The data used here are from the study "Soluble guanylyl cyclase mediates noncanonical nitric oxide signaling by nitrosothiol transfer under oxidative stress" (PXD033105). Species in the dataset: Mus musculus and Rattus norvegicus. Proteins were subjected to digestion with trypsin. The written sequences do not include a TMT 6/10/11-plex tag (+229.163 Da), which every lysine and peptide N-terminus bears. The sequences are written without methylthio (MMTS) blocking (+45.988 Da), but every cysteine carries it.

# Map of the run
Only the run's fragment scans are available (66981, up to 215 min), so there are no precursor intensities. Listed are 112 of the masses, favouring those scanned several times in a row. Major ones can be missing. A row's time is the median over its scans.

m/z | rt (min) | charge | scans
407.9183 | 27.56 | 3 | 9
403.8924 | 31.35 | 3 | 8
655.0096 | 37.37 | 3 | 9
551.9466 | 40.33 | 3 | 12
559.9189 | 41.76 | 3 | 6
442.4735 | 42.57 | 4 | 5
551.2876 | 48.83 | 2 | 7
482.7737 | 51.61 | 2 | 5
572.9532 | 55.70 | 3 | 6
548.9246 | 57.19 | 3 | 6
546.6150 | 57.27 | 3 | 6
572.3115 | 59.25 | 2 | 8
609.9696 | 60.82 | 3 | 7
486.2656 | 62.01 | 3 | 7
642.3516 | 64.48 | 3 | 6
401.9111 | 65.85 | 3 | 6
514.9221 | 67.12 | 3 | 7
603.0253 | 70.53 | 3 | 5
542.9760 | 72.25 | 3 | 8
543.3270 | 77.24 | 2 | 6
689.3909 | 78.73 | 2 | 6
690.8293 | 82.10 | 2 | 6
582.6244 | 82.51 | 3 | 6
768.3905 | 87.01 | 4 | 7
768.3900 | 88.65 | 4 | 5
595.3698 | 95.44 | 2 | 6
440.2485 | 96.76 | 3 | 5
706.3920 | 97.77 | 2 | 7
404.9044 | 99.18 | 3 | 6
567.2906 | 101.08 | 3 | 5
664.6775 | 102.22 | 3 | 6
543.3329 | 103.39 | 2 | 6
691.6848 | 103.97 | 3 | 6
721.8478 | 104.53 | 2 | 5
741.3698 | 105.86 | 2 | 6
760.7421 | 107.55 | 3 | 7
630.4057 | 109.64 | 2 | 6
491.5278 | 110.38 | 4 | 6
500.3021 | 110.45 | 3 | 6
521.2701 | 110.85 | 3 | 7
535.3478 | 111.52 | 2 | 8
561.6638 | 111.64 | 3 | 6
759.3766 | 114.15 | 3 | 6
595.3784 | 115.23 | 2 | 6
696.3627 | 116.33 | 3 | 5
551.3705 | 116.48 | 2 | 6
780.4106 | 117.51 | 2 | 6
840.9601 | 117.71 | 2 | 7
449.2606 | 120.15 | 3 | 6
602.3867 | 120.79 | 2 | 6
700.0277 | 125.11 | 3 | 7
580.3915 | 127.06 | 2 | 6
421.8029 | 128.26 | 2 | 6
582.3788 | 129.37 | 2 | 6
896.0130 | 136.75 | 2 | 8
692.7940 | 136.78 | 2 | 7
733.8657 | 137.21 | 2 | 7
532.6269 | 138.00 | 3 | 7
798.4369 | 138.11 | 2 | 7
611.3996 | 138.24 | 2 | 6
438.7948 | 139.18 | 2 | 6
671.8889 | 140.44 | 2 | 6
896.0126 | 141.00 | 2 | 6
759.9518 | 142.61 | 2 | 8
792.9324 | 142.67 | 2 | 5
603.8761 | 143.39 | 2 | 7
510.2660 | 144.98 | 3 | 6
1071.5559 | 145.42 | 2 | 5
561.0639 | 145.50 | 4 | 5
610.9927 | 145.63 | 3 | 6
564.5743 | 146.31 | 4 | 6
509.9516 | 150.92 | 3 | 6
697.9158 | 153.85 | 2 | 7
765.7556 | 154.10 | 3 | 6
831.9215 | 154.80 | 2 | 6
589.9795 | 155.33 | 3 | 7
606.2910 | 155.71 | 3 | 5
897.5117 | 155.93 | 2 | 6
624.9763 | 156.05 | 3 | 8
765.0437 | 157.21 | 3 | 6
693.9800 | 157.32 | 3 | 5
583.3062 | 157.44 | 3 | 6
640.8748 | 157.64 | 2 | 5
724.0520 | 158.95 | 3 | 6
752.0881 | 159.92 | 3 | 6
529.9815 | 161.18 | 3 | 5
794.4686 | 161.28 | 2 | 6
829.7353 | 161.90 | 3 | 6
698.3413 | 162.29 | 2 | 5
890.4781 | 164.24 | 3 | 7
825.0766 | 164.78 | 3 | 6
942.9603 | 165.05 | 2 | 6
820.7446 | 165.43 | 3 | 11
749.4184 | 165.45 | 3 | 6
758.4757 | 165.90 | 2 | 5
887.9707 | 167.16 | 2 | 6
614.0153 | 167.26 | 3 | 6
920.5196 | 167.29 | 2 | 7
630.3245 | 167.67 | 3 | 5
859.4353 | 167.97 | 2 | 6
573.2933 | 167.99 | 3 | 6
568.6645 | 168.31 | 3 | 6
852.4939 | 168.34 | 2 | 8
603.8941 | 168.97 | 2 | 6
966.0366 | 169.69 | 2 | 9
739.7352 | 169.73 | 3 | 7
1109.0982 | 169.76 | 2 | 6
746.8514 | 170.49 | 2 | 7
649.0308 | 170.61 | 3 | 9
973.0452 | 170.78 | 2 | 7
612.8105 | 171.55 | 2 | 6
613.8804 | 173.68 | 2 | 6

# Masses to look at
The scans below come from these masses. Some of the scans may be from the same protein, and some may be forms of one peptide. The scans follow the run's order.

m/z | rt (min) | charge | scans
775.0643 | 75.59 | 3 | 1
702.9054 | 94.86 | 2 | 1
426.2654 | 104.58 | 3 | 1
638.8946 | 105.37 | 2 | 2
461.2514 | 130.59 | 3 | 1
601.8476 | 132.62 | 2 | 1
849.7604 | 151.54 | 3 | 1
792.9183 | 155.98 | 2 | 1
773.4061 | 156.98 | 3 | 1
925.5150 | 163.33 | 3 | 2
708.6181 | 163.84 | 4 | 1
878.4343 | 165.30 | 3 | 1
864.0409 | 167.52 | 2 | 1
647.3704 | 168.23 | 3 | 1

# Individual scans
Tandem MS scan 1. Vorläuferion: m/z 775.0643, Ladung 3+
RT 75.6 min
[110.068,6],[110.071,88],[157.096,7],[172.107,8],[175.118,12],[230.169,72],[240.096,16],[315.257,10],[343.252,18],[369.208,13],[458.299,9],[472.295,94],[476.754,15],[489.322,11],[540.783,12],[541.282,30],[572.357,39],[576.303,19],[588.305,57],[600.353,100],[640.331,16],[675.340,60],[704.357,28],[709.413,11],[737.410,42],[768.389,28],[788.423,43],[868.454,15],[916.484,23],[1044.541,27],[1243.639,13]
Proposed sequence: LEQHSQQAQQQLSPATSGR (confidence 0.99)
Explained peaks:
- y1 +R, 175.118
- y6, 588.305
- y7 +S, 675.340
- y8 +L, 788.423
- y9 +Q, 916.484
- y10 +Q, 1044.541
- y12 +AQ, 1243.639
- b1 +L, 343.252
- b2 +E, 472.295
- b3 +Q, 600.353
- b4 +H, 737.410
- b4++, 369.208
- b6++ +SQ, 476.754
- b7++ +Q, 540.783
- b8++ +A, 576.303
- b9++ +Q, 640.331
- b10++ +Q, 704.357
- b11++ +Q, 768.389
- b13++ +LS, 868.454
- a1, 315.257
- a3, 572.357
- a4, 709.413
- Imm-H, 110.071
- whole tag, 230.169

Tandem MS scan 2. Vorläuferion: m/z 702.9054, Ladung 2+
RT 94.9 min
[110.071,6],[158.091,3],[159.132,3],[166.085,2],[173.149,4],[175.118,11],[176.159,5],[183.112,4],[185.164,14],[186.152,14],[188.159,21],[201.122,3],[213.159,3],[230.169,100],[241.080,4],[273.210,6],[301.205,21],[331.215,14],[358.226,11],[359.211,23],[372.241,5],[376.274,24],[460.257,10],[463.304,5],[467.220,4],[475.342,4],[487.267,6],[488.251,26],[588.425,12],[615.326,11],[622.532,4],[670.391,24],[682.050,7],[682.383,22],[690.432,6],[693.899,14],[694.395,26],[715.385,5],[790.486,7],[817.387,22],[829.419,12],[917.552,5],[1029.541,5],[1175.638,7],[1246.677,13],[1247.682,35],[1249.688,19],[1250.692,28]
Proposed sequence: AAQDSDLVK (confidence 0.99)
Explained peaks:
- y1 +K, 376.274
- y2 +V, 475.342
- y3 +L, 588.425
- y5 +SD, 790.486
- b1 +A, 301.205
- b2 +A, 372.241
- b4 +QD, 615.326
- b6 +SD, 817.387
- b8 +LV, 1029.541
- a1, 273.210
- parent-H2O++, 693.899
- parent-NH3++, 694.395
- whole tag, 230.169

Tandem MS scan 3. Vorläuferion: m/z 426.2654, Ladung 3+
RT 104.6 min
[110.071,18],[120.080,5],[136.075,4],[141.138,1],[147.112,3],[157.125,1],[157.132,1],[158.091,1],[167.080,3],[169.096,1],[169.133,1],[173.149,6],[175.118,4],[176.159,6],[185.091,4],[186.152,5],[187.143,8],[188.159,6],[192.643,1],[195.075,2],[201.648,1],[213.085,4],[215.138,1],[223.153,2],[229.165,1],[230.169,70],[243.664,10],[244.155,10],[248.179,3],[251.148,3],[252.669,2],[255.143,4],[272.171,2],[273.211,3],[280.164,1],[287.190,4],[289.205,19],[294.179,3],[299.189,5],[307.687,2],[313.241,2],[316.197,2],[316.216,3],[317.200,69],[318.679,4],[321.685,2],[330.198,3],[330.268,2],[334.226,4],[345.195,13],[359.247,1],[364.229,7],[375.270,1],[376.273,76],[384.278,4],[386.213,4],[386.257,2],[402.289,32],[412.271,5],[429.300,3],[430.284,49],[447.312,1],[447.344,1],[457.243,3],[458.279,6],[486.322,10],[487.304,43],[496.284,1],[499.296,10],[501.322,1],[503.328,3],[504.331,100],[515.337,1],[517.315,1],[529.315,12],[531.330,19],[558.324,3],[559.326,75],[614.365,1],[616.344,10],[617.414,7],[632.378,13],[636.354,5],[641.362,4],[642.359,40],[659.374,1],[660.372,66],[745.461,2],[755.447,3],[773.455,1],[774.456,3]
Proposed sequence: SIETIQK (confidence 0.98)
Explained peaks:
- y1 +K, 376.273
- y2 +Q, 504.331
- y2++, 252.669
- y3 +I, 617.414
- b1 +S, 317.200
- b2 +I, 430.284
- b3 +E, 559.326
- b4 +T, 660.372
- b5 +I, 773.455
- y1-NH3, 359.247
- y2-H2O, 486.322
- y2-NH3, 487.304
- y2-NH3++, 244.155
- b2-H2O, 412.271
- b4-H2O, 642.359
- b5-H2O, 755.447
- a1, 289.205
- a2, 402.289
- a3, 531.330
- a4, 632.378
- a5, 745.461
- int. TI-CO, 187.143
- int. TI, 215.138
- whole tag, 230.169
Apparently also in the isolation window: DIALHLNPR, 3+, precursor 426.59. Ions: y1 175.118, y2 272.171, y3 386.213, b2 458.279, y4 499.296, b3 529.315, y5 636.354

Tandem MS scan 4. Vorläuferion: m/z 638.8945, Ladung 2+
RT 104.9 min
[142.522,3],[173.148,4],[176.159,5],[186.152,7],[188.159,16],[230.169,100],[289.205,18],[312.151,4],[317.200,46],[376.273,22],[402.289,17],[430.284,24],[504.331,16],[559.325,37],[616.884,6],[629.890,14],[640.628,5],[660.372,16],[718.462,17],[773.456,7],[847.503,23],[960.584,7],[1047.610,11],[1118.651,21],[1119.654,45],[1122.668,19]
The same neutral mass as scan 3, in a different charge state and at about the same time. The peaks in common include that scan's b1, b2, b3, b4, b5, y1 and y2.
Proposed sequence: SIETIQK (confidence 0.99)
Explained peaks:
- y1 +K, 376.273
- y2 +Q, 504.331
- y4 +TI, 718.462
- y5 +E, 847.503
- y6 +I, 960.584
- b1 +S, 317.200
- b2 +I, 430.284
- b3 +E, 559.325
- b4 +T, 660.372
- b5 +I, 773.456
- a1, 289.205
- a2, 402.289
- parent-H2O++, 629.890
- whole tag, 230.169

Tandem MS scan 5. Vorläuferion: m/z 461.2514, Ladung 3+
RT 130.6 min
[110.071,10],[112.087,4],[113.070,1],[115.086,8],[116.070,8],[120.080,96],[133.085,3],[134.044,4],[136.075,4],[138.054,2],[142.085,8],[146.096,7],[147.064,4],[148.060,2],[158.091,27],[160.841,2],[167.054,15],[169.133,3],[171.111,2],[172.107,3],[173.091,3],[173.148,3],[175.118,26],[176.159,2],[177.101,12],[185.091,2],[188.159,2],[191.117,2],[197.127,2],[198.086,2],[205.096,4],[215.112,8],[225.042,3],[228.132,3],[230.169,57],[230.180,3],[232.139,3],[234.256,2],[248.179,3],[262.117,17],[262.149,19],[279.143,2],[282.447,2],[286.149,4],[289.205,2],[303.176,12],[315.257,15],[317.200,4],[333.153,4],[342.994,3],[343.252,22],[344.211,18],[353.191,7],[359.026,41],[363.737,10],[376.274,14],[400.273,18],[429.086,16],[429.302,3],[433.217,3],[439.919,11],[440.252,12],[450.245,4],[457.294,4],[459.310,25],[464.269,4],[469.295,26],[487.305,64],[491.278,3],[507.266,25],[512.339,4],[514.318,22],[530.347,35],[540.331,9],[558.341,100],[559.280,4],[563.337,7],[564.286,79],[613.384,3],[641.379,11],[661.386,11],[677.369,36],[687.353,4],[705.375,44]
Proposed sequence: LGSAM[Oxidation]IGGFAGR (confidence 0.99)
Explained peaks:
- y1 +R, 175.118
- y2 +G, 232.139
- y3 +A, 303.176
- y4 +F, 450.245
- y5 +G, 507.266
- y6 +G, 564.286
- y7 +I, 677.369
- b1 +L, 343.252
- b2 +G, 400.273
- b3 +S, 487.305
- b4 +A, 558.341
- b5 +M[Oxidation], 705.375
- y1-NH3, 158.091
- y2-NH3, 215.112
- y3-NH3, 286.149
- y4-NH3, 433.217
- b3-H2O, 469.295
- b4-H2O, 540.331
- b5-CH4SO, 641.379
- a1, 315.257
- a3, 459.310
- a4, 530.347
- parent-CH4SO+++, 439.919
- int. IG, 171.111
- int. GF-CO, 177.101
- int. GF, 205.096
- int. IGG, 228.132
- int. GGF, 262.117
- int. GGFA, 333.153
- Imm-R-NH3, 112.087
- Imm-F, 120.080
- whole tag, 230.169
- parent-CH4SO+++ isotope, 440.252

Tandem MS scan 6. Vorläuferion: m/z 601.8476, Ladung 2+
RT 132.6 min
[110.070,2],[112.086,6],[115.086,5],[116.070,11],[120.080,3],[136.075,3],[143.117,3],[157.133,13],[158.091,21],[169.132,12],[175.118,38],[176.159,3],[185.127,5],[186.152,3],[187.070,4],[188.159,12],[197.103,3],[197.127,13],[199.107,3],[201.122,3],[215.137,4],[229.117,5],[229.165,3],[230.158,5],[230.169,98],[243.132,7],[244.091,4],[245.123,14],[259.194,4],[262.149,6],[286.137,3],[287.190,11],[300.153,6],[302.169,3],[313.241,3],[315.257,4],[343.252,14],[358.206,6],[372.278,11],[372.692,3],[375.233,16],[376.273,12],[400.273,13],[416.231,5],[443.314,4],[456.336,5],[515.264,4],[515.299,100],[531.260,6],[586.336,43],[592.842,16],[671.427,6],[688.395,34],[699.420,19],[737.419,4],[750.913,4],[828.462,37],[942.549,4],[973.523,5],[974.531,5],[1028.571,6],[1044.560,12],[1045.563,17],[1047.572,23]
Proposed sequence: GLDAIELSR (confidence 0.99)
Explained peaks:
- y1 +R, 175.118
- y2 +S, 262.149
- y3 +L, 375.233
- y6 +AIE, 688.395
- b1 +G, 287.190
- b2 +L, 400.273
- b3 +D, 515.299
- b4 +A, 586.336
- b5 +I, 699.420
- b6 +E, 828.462
- b8 +LS, 1028.571
- y1-NH3, 158.091
- y2-NH3, 245.123
- y3-NH3, 358.206
- a1, 259.194
- a2, 372.278
- a5, 671.427
- parent-H2O++, 592.842
- int. AI-CO, 157.133
- int. AI, 185.127
- int. DA, 187.070
- int. LS, 201.122
- int. IE-CO, 215.137
- int. LD, 229.117
- int. IE, 243.132
- int. LDA, 300.153
- Imm-R-NH3, 112.086
- whole tag, 230.169

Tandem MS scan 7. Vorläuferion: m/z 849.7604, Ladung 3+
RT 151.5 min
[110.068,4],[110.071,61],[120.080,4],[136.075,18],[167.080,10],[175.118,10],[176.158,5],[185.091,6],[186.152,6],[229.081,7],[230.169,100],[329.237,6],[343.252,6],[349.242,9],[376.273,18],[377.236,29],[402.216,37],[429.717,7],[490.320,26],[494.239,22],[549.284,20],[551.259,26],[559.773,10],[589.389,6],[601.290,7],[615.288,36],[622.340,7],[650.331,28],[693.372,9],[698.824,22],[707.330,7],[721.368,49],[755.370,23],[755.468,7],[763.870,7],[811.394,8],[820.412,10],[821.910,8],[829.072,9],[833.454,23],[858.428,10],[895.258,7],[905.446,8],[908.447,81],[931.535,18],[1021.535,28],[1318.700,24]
Proposed sequence: GDFTAHENQPSLLPTGCQK (confidence 0.99)
Explained peaks:
- y1 +K, 376.273
- y5, 811.394
- y6 +P, 908.447
- y7 +L, 1021.535
- y10 +PSL, 1318.700
- b2 +GD, 402.216
- b3 +F, 549.284
- b4 +T, 650.331
- b5 +A, 721.368
- b6 +H, 858.428
- b6++, 429.717
- b7++ +E, 494.239
- b8++ +N, 551.259
- b9++ +Q, 615.288
- b11++ +PS, 707.330
- b12++ +L, 763.870
- b13++ +L, 820.412
- y14-NH3++, 905.446
- a4, 622.340
- a5, 693.372
- int. PS-H2O, 167.080
- int. PS, 185.091
- Imm-H, 110.071
- Imm-F, 120.080
- whole tag, 230.169

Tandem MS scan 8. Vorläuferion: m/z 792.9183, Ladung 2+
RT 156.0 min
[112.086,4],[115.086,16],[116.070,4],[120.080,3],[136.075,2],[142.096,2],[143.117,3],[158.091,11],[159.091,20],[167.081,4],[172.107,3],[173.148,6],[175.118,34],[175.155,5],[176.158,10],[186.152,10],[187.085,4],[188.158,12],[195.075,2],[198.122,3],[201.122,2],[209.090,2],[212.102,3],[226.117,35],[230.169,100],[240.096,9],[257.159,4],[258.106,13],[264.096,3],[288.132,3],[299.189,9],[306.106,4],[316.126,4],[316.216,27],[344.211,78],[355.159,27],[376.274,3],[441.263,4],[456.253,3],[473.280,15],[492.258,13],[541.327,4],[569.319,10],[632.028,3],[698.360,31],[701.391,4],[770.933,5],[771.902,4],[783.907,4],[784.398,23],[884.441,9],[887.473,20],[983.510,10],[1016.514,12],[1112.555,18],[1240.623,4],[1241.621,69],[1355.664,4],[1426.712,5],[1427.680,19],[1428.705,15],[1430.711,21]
Proposed sequence: NPQEWVEQAVR (confidence 0.99)
Explained peaks:
- y1 +R, 175.118
- y4 +QAV, 473.280
- y6 +VE, 701.391
- y7 +W, 887.473
- y8 +E, 1016.514
- y10 +PQ, 1241.621
- b1 +N, 344.211
- b2 +P, 441.263
- b3 +Q, 569.319
- b4 +E, 698.360
- b5 +W, 884.441
- b6 +V, 983.510
- b7 +E, 1112.555
- b8 +Q, 1240.623
- y1-NH3, 158.091
- y2-NH3, 257.159
- y4-NH3, 456.253
- a1, 316.216
- a3, 541.327
- parent-H2O++, 783.907
- parent-NH3++, 784.398
- int. PQ-CO, 198.122
- int. PQ, 226.117
- int. QE-H2O, 240.096
- int. QE, 258.106
- int. EW-CO, 288.132
- int. EW, 316.126
- int. PQE, 355.159
- Imm-R-NH3, 112.086
- Imm-W, 159.091
- whole tag, 230.169

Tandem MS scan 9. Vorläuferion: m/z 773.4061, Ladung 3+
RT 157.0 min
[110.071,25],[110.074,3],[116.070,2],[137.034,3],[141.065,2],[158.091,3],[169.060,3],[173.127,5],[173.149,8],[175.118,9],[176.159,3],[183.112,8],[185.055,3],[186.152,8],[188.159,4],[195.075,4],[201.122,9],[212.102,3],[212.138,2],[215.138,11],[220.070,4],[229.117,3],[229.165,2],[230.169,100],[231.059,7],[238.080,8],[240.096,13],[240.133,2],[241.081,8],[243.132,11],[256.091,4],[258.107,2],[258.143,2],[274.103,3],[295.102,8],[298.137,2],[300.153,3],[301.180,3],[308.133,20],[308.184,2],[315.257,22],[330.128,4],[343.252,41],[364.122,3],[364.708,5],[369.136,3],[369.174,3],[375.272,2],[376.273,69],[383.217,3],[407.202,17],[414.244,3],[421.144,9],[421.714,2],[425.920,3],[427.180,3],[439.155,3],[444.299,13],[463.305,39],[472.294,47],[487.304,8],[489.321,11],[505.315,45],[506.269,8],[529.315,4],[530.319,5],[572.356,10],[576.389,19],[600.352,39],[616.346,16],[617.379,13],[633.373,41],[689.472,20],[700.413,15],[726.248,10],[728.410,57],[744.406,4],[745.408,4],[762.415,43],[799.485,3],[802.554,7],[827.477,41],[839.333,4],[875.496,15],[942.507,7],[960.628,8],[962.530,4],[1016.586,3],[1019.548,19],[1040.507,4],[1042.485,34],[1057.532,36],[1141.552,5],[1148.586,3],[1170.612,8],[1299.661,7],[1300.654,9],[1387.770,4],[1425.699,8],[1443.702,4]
Proposed sequence: LEQQVDDLEGSLEQEK (confidence 0.99)
Explained peaks:
- y1 +K, 376.273
- y2 +E, 505.315
- y3 +Q, 633.373
- y4 +E, 762.415
- y5 +L, 875.496
- y6 +S, 962.530
- y7 +G, 1019.548
- y8 +E, 1148.586
- b1 +L, 343.252
- b2 +E, 472.294
- b3 +Q, 600.352
- b4 +Q, 728.410
- b5 +V, 827.477
- b6 +D, 942.507
- b7 +D, 1057.532
- b8 +L, 1170.612
- b9 +E, 1299.661
- b11 +GS, 1443.702
- y2-H2O, 487.304
- y3-NH3, 616.346
- y3-H2O++, 308.184
- y4-H2O, 744.406
- b7-NH3, 1040.507
- b11-H2O, 1425.699
- a1, 315.257
- a2, 444.299
- a3, 572.356
- a4, 700.413
- a5, 799.485
- int. SL-CO, 173.127
- int. SL-H2O, 183.112
- int. SL, 201.122
- int. LE-CO, 215.138
- int. DL, 229.117
- int. DD, 231.059
- int. EQ-H2O, 240.096
- int. GSL-H2O, 240.133
- int. LE, 243.132
- int. EGS-H2O, 256.091
- int. EQ, 258.107
- int. GSL, 258.143
- int. EGS, 274.103
- int. LEG, 300.153
- int. VDD, 330.128
- whole tag, 230.169
- b9 isotope, 1300.654

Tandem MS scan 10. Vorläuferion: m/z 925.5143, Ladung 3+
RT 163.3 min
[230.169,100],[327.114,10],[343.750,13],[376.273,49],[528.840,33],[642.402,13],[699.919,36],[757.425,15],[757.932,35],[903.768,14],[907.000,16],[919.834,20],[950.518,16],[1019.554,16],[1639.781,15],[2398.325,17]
Proposed sequence: VKLEQQVDDLEGSLEQEK (confidence 0.99)
Explained peaks:
- y1 +K, 376.273
- y7, 1019.554
- b2++ +VK, 343.750
- b5++ +LEQ, 528.840
- b7++ +QV, 642.402
- b8++ +D, 699.919
- b9++ +D, 757.425
- b12++ +LEG, 907.000
- b13++ +S, 950.518
- parent-NH3+++, 919.834
- whole tag, 230.169

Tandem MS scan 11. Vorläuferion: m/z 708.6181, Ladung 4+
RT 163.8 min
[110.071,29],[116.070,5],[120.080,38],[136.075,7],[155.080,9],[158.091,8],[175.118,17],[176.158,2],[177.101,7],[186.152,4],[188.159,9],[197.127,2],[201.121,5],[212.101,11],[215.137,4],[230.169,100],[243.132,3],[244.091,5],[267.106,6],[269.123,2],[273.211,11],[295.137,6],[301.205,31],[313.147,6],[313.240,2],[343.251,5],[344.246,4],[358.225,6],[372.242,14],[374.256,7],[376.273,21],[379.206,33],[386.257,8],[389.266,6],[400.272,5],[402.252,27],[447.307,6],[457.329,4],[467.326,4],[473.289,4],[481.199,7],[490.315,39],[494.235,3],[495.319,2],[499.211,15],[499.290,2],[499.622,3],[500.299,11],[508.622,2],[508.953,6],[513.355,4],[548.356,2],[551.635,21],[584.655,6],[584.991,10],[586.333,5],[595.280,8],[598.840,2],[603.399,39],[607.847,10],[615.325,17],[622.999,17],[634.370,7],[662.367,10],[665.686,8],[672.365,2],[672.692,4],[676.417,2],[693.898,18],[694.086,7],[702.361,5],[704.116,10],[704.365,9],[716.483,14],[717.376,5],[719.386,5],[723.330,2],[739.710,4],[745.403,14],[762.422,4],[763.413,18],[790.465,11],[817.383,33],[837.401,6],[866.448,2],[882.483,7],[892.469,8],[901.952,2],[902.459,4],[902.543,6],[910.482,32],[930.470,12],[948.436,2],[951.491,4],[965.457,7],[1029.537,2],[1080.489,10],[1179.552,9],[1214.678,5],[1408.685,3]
Compared with scan 2, the neutral mass is about 1426.65 Da heavier. Recurring here: scan 2's b1, b2, b4, b6 and b8.
Proposed sequence: AAQDSDLVKHEVDQELTDGFR (confidence 0.99)
Explained peaks:
- y1 +R, 175.118
- y3 +GF, 379.206
- y4 +D, 494.235
- y5 +T, 595.280
- y7 +EL, 837.401
- y8 +Q, 965.457
- y9 +D, 1080.489
- y10 +V, 1179.552
- y12++ +HE, 723.330
- y13++ +K, 901.952
- y14++ +V, 951.491
- y15+++ +L, 672.365
- y17+++ +SD, 739.710
- b1 +A, 301.205
- b2 +A, 372.242
- b3 +Q, 500.299
- b4 +D, 615.325
- b5 +S, 702.361
- b6 +D, 817.383
- b7 +L, 930.470
- b8 +V, 1029.537
- b9++ +K, 693.898
- b10++ +H, 762.422
- b10+++, 508.622
- b11+++ +E, 551.635
- b12+++ +V, 584.655
- b13+++ +D, 622.999
- b14+++ +Q, 665.686
- y1-NH3, 158.091
- y8-NH3, 948.436
- a1, 273.211
- a2, 344.246
- parent-H2O++++, 704.116
- parent-NH3++++, 704.365
- int. LT-H2O, 197.127
- int. LT, 215.137
- int. EL, 243.132
- int. QD, 244.091
- int. HE, 267.106
- int. VK, 457.329
- int. KH-CO, 467.326
- int. HEVD, 481.199
- int. KH, 495.319
- Imm-H, 110.071
- Imm-F, 120.080
- whole tag, 230.169
- b12+++ isotope, 584.991
- y13++ isotope, 902.459

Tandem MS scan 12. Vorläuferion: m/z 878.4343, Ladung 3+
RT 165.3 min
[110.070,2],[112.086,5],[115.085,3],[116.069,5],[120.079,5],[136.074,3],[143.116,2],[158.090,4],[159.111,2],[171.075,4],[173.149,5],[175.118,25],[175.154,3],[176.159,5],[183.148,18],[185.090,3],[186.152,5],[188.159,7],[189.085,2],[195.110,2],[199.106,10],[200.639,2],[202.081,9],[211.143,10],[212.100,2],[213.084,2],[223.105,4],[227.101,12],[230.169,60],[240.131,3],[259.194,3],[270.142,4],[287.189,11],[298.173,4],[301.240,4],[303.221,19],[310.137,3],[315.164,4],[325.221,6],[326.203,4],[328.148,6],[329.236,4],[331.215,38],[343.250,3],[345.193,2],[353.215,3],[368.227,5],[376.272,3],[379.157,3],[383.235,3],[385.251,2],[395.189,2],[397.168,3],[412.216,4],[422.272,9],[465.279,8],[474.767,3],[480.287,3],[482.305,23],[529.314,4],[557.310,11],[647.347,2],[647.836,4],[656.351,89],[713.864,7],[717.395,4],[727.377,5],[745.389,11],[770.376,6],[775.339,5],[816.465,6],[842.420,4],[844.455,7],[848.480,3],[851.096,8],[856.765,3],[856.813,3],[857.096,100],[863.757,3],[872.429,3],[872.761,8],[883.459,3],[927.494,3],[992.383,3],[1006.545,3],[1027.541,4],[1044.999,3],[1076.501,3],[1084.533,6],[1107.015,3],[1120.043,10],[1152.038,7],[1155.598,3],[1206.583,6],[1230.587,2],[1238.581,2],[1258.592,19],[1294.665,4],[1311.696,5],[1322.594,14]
Proposed sequence: TPETSVM[Oxidation]SEDPISNLCRPPLR (confidence 0.90)
Explained peaks:
- y1 +R, 175.118
- y3 +PL, 385.251
- y4 +P, 482.305
- y11, 1311.696
- y11++, 656.351
- y12++ +D, 713.864
- y20++, 1152.038
- b1 +T, 331.215
- b3 +PE, 557.310
- b5 +TS, 745.389
- b6 +V, 844.455
- b10, 1322.594
- b17++, 1076.501
- y1-NH3, 158.090
- y3-NH3, 368.227
- y4-NH3, 465.279
- y6-NH3, 770.376
- y7-NH3, 883.459
- y9-NH3, 1084.533
- y11-NH3, 1294.665
- y11-H2O++, 647.347
- y11-NH3++, 647.836
- y20-CH4SO++, 1120.043
- b5-H2O, 727.377
- b7-CH4SO, 927.494
- b10-CH4SO, 1258.592
- a1, 303.221
- a3, 529.314
- a5, 717.395
- a6, 816.465
- parent-CH4SO+++, 857.096
- parent-H2O+++, 872.429
- parent-NH3+++, 872.761
- int. PIS, 298.173
- int. PET-H2O, 310.137
- int. ISN, 315.164
- int. PET, 328.148
- int. PISN, 412.216
- Imm-R-NH3, 112.086
- whole tag, 230.169

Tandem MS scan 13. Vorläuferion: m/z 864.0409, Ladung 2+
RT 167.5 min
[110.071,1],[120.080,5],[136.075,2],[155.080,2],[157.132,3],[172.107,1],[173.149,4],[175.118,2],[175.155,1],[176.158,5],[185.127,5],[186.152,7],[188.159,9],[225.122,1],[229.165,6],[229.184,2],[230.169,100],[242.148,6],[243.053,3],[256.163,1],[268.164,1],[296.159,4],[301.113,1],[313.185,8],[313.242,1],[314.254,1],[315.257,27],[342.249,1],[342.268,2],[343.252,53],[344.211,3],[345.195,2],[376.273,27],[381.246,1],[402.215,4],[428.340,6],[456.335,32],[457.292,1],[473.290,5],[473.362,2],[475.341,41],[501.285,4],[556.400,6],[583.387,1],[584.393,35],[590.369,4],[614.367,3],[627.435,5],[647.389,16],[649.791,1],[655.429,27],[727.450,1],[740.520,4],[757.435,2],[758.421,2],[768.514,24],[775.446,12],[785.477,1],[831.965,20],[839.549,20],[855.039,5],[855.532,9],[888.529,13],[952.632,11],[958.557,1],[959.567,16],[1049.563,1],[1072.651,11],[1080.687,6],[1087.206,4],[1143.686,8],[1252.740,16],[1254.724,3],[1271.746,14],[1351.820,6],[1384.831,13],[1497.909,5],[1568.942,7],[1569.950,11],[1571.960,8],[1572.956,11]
Proposed sequence: LIQALALQGDVK (confidence 0.99)
Explained peaks:
- y1 +K, 376.273
- y2 +V, 475.341
- y3 +D, 590.369
- y4 +G, 647.389
- y5 +Q, 775.446
- y6 +L, 888.529
- y7 +A, 959.567
- y8 +L, 1072.651
- y9 +A, 1143.686
- y10 +Q, 1271.746
- y11 +I, 1384.831
- b1 +L, 343.252
- b2 +I, 456.335
- b3 +Q, 584.393
- b4 +A, 655.429
- b5 +L, 768.514
- b6 +A, 839.549
- b7 +L, 952.632
- b8 +Q, 1080.687
- b10 +GD, 1252.740
- y5-H2O, 757.435
- y5-NH3, 758.421
- y10-NH3, 1254.724
- a1, 315.257
- a2, 428.340
- a3, 556.400
- a4, 627.435
- a5, 740.520
- parent-H2O++, 855.039
- parent-NH3++, 855.532
- int. AL-CO, 157.132
- int. AL, 185.127
- int. IQ, 242.148
- int. ALA, 256.163
- int. QGD, 301.113
- int. IQA, 313.185
- whole tag, 230.169

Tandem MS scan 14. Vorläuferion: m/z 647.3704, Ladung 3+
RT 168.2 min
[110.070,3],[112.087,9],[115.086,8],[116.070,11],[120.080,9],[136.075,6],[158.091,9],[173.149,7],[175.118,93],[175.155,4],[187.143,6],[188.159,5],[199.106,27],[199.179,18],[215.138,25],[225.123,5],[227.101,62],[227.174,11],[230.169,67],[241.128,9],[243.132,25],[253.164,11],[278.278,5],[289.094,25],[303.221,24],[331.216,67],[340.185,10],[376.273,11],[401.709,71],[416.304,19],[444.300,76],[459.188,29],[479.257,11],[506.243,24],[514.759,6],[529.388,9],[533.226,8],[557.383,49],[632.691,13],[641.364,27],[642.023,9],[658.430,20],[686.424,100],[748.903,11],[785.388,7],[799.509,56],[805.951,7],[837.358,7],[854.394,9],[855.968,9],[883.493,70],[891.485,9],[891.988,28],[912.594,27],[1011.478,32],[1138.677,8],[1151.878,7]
Proposed sequence: TLLELIPELRENDR (confidence 0.99)
Explained peaks:
- y1 +R, 175.118
- y4 +END, 533.226
- y6++ +LR, 401.709
- y8++ +PE, 514.759
- y12++, 748.903
- b1 +T, 331.216
- b2 +L, 444.300
- b3 +L, 557.383
- b4 +E, 686.424
- b5 +L, 799.509
- b6 +I, 912.594
- b8 +PE, 1138.677
- b13++, 883.493
- y1-NH3, 158.091
- y6-NH3, 785.388
- y8-NH3, 1011.478
- y8-NH3++, 506.243
- a1, 303.221
- a2, 416.304
- a3, 529.388
- a4, 658.430
- parent-H2O+++, 641.364
- int. PE-CO, 199.106
- int. LL-CO, 199.179
- int. LE-CO, 215.138
- int. LE-H2O, 225.123
- int. PE, 227.101
- int. LL, 227.174
- int. LE, 243.132
- int. IPE, 340.185
- Imm-R-NH3, 112.087
- whole tag, 230.169

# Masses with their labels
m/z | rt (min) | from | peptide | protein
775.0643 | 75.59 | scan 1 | LEQHSQQAQQQLSPATSGR | Tor1aip1
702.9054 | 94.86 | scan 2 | AAQDSDLVK | Tor1aip1
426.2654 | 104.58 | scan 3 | SIETIQK | Lrpprc
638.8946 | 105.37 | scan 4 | SIETIQK | Lrpprc
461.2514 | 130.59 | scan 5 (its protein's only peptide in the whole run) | LGSAM[Oxidation]IGGFAGR | Myef2 (rests on one peptide)
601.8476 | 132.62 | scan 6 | GLDAIELSR | Lrpprc
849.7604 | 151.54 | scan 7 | GDFTAHENQPSLLPTGCQK | Tor1aip1
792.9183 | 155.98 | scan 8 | NPQEWVEQAVR | Tor1aip1
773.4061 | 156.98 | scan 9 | LEQQVDDLEGSLEQEK | Myh7 (or a close relative)
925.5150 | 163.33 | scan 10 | VKLEQQVDDLEGSLEQEK | Myh7 (or a close relative)
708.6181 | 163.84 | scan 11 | AAQDSDLVKHEVDQELTDGFR | Tor1aip1
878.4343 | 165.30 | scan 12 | TPETSVM[Oxidation]SEDPISNLCRPPLR | Tor1aip1
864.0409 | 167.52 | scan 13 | LIQALALQGDVK | Lrpprc
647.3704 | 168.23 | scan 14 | TLLELIPELRENDR | Lrpprc

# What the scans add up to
- Scans 1, 2, 7, 8, 11 and 12: 6 peptides of Torsin-1A-interacting protein 1 (Tor1aip1, Q5PQX1, Rattus norvegicus). These scans cover residues 130-148, 182-202, 268-297 and 450-470 of its 583 residues.
- Scans 3, 4, 6, 13 and 14: 4 peptides of Leucine-rich PPR motif-containing protein, mitochondrial (Lrpprc, Q5SGE0, Rattus norvegicus). These scans cover residues 1144-1162, 1166-1174 and 1304-1317 of its 1392 residues.
- Scans 9 and 10: 2 peptides of Myosin-7 (Myh7, Q91Z83, Mus musculus). These scans cover residues 1025-1042 of its 1935 residues. Each could also come from a close relative.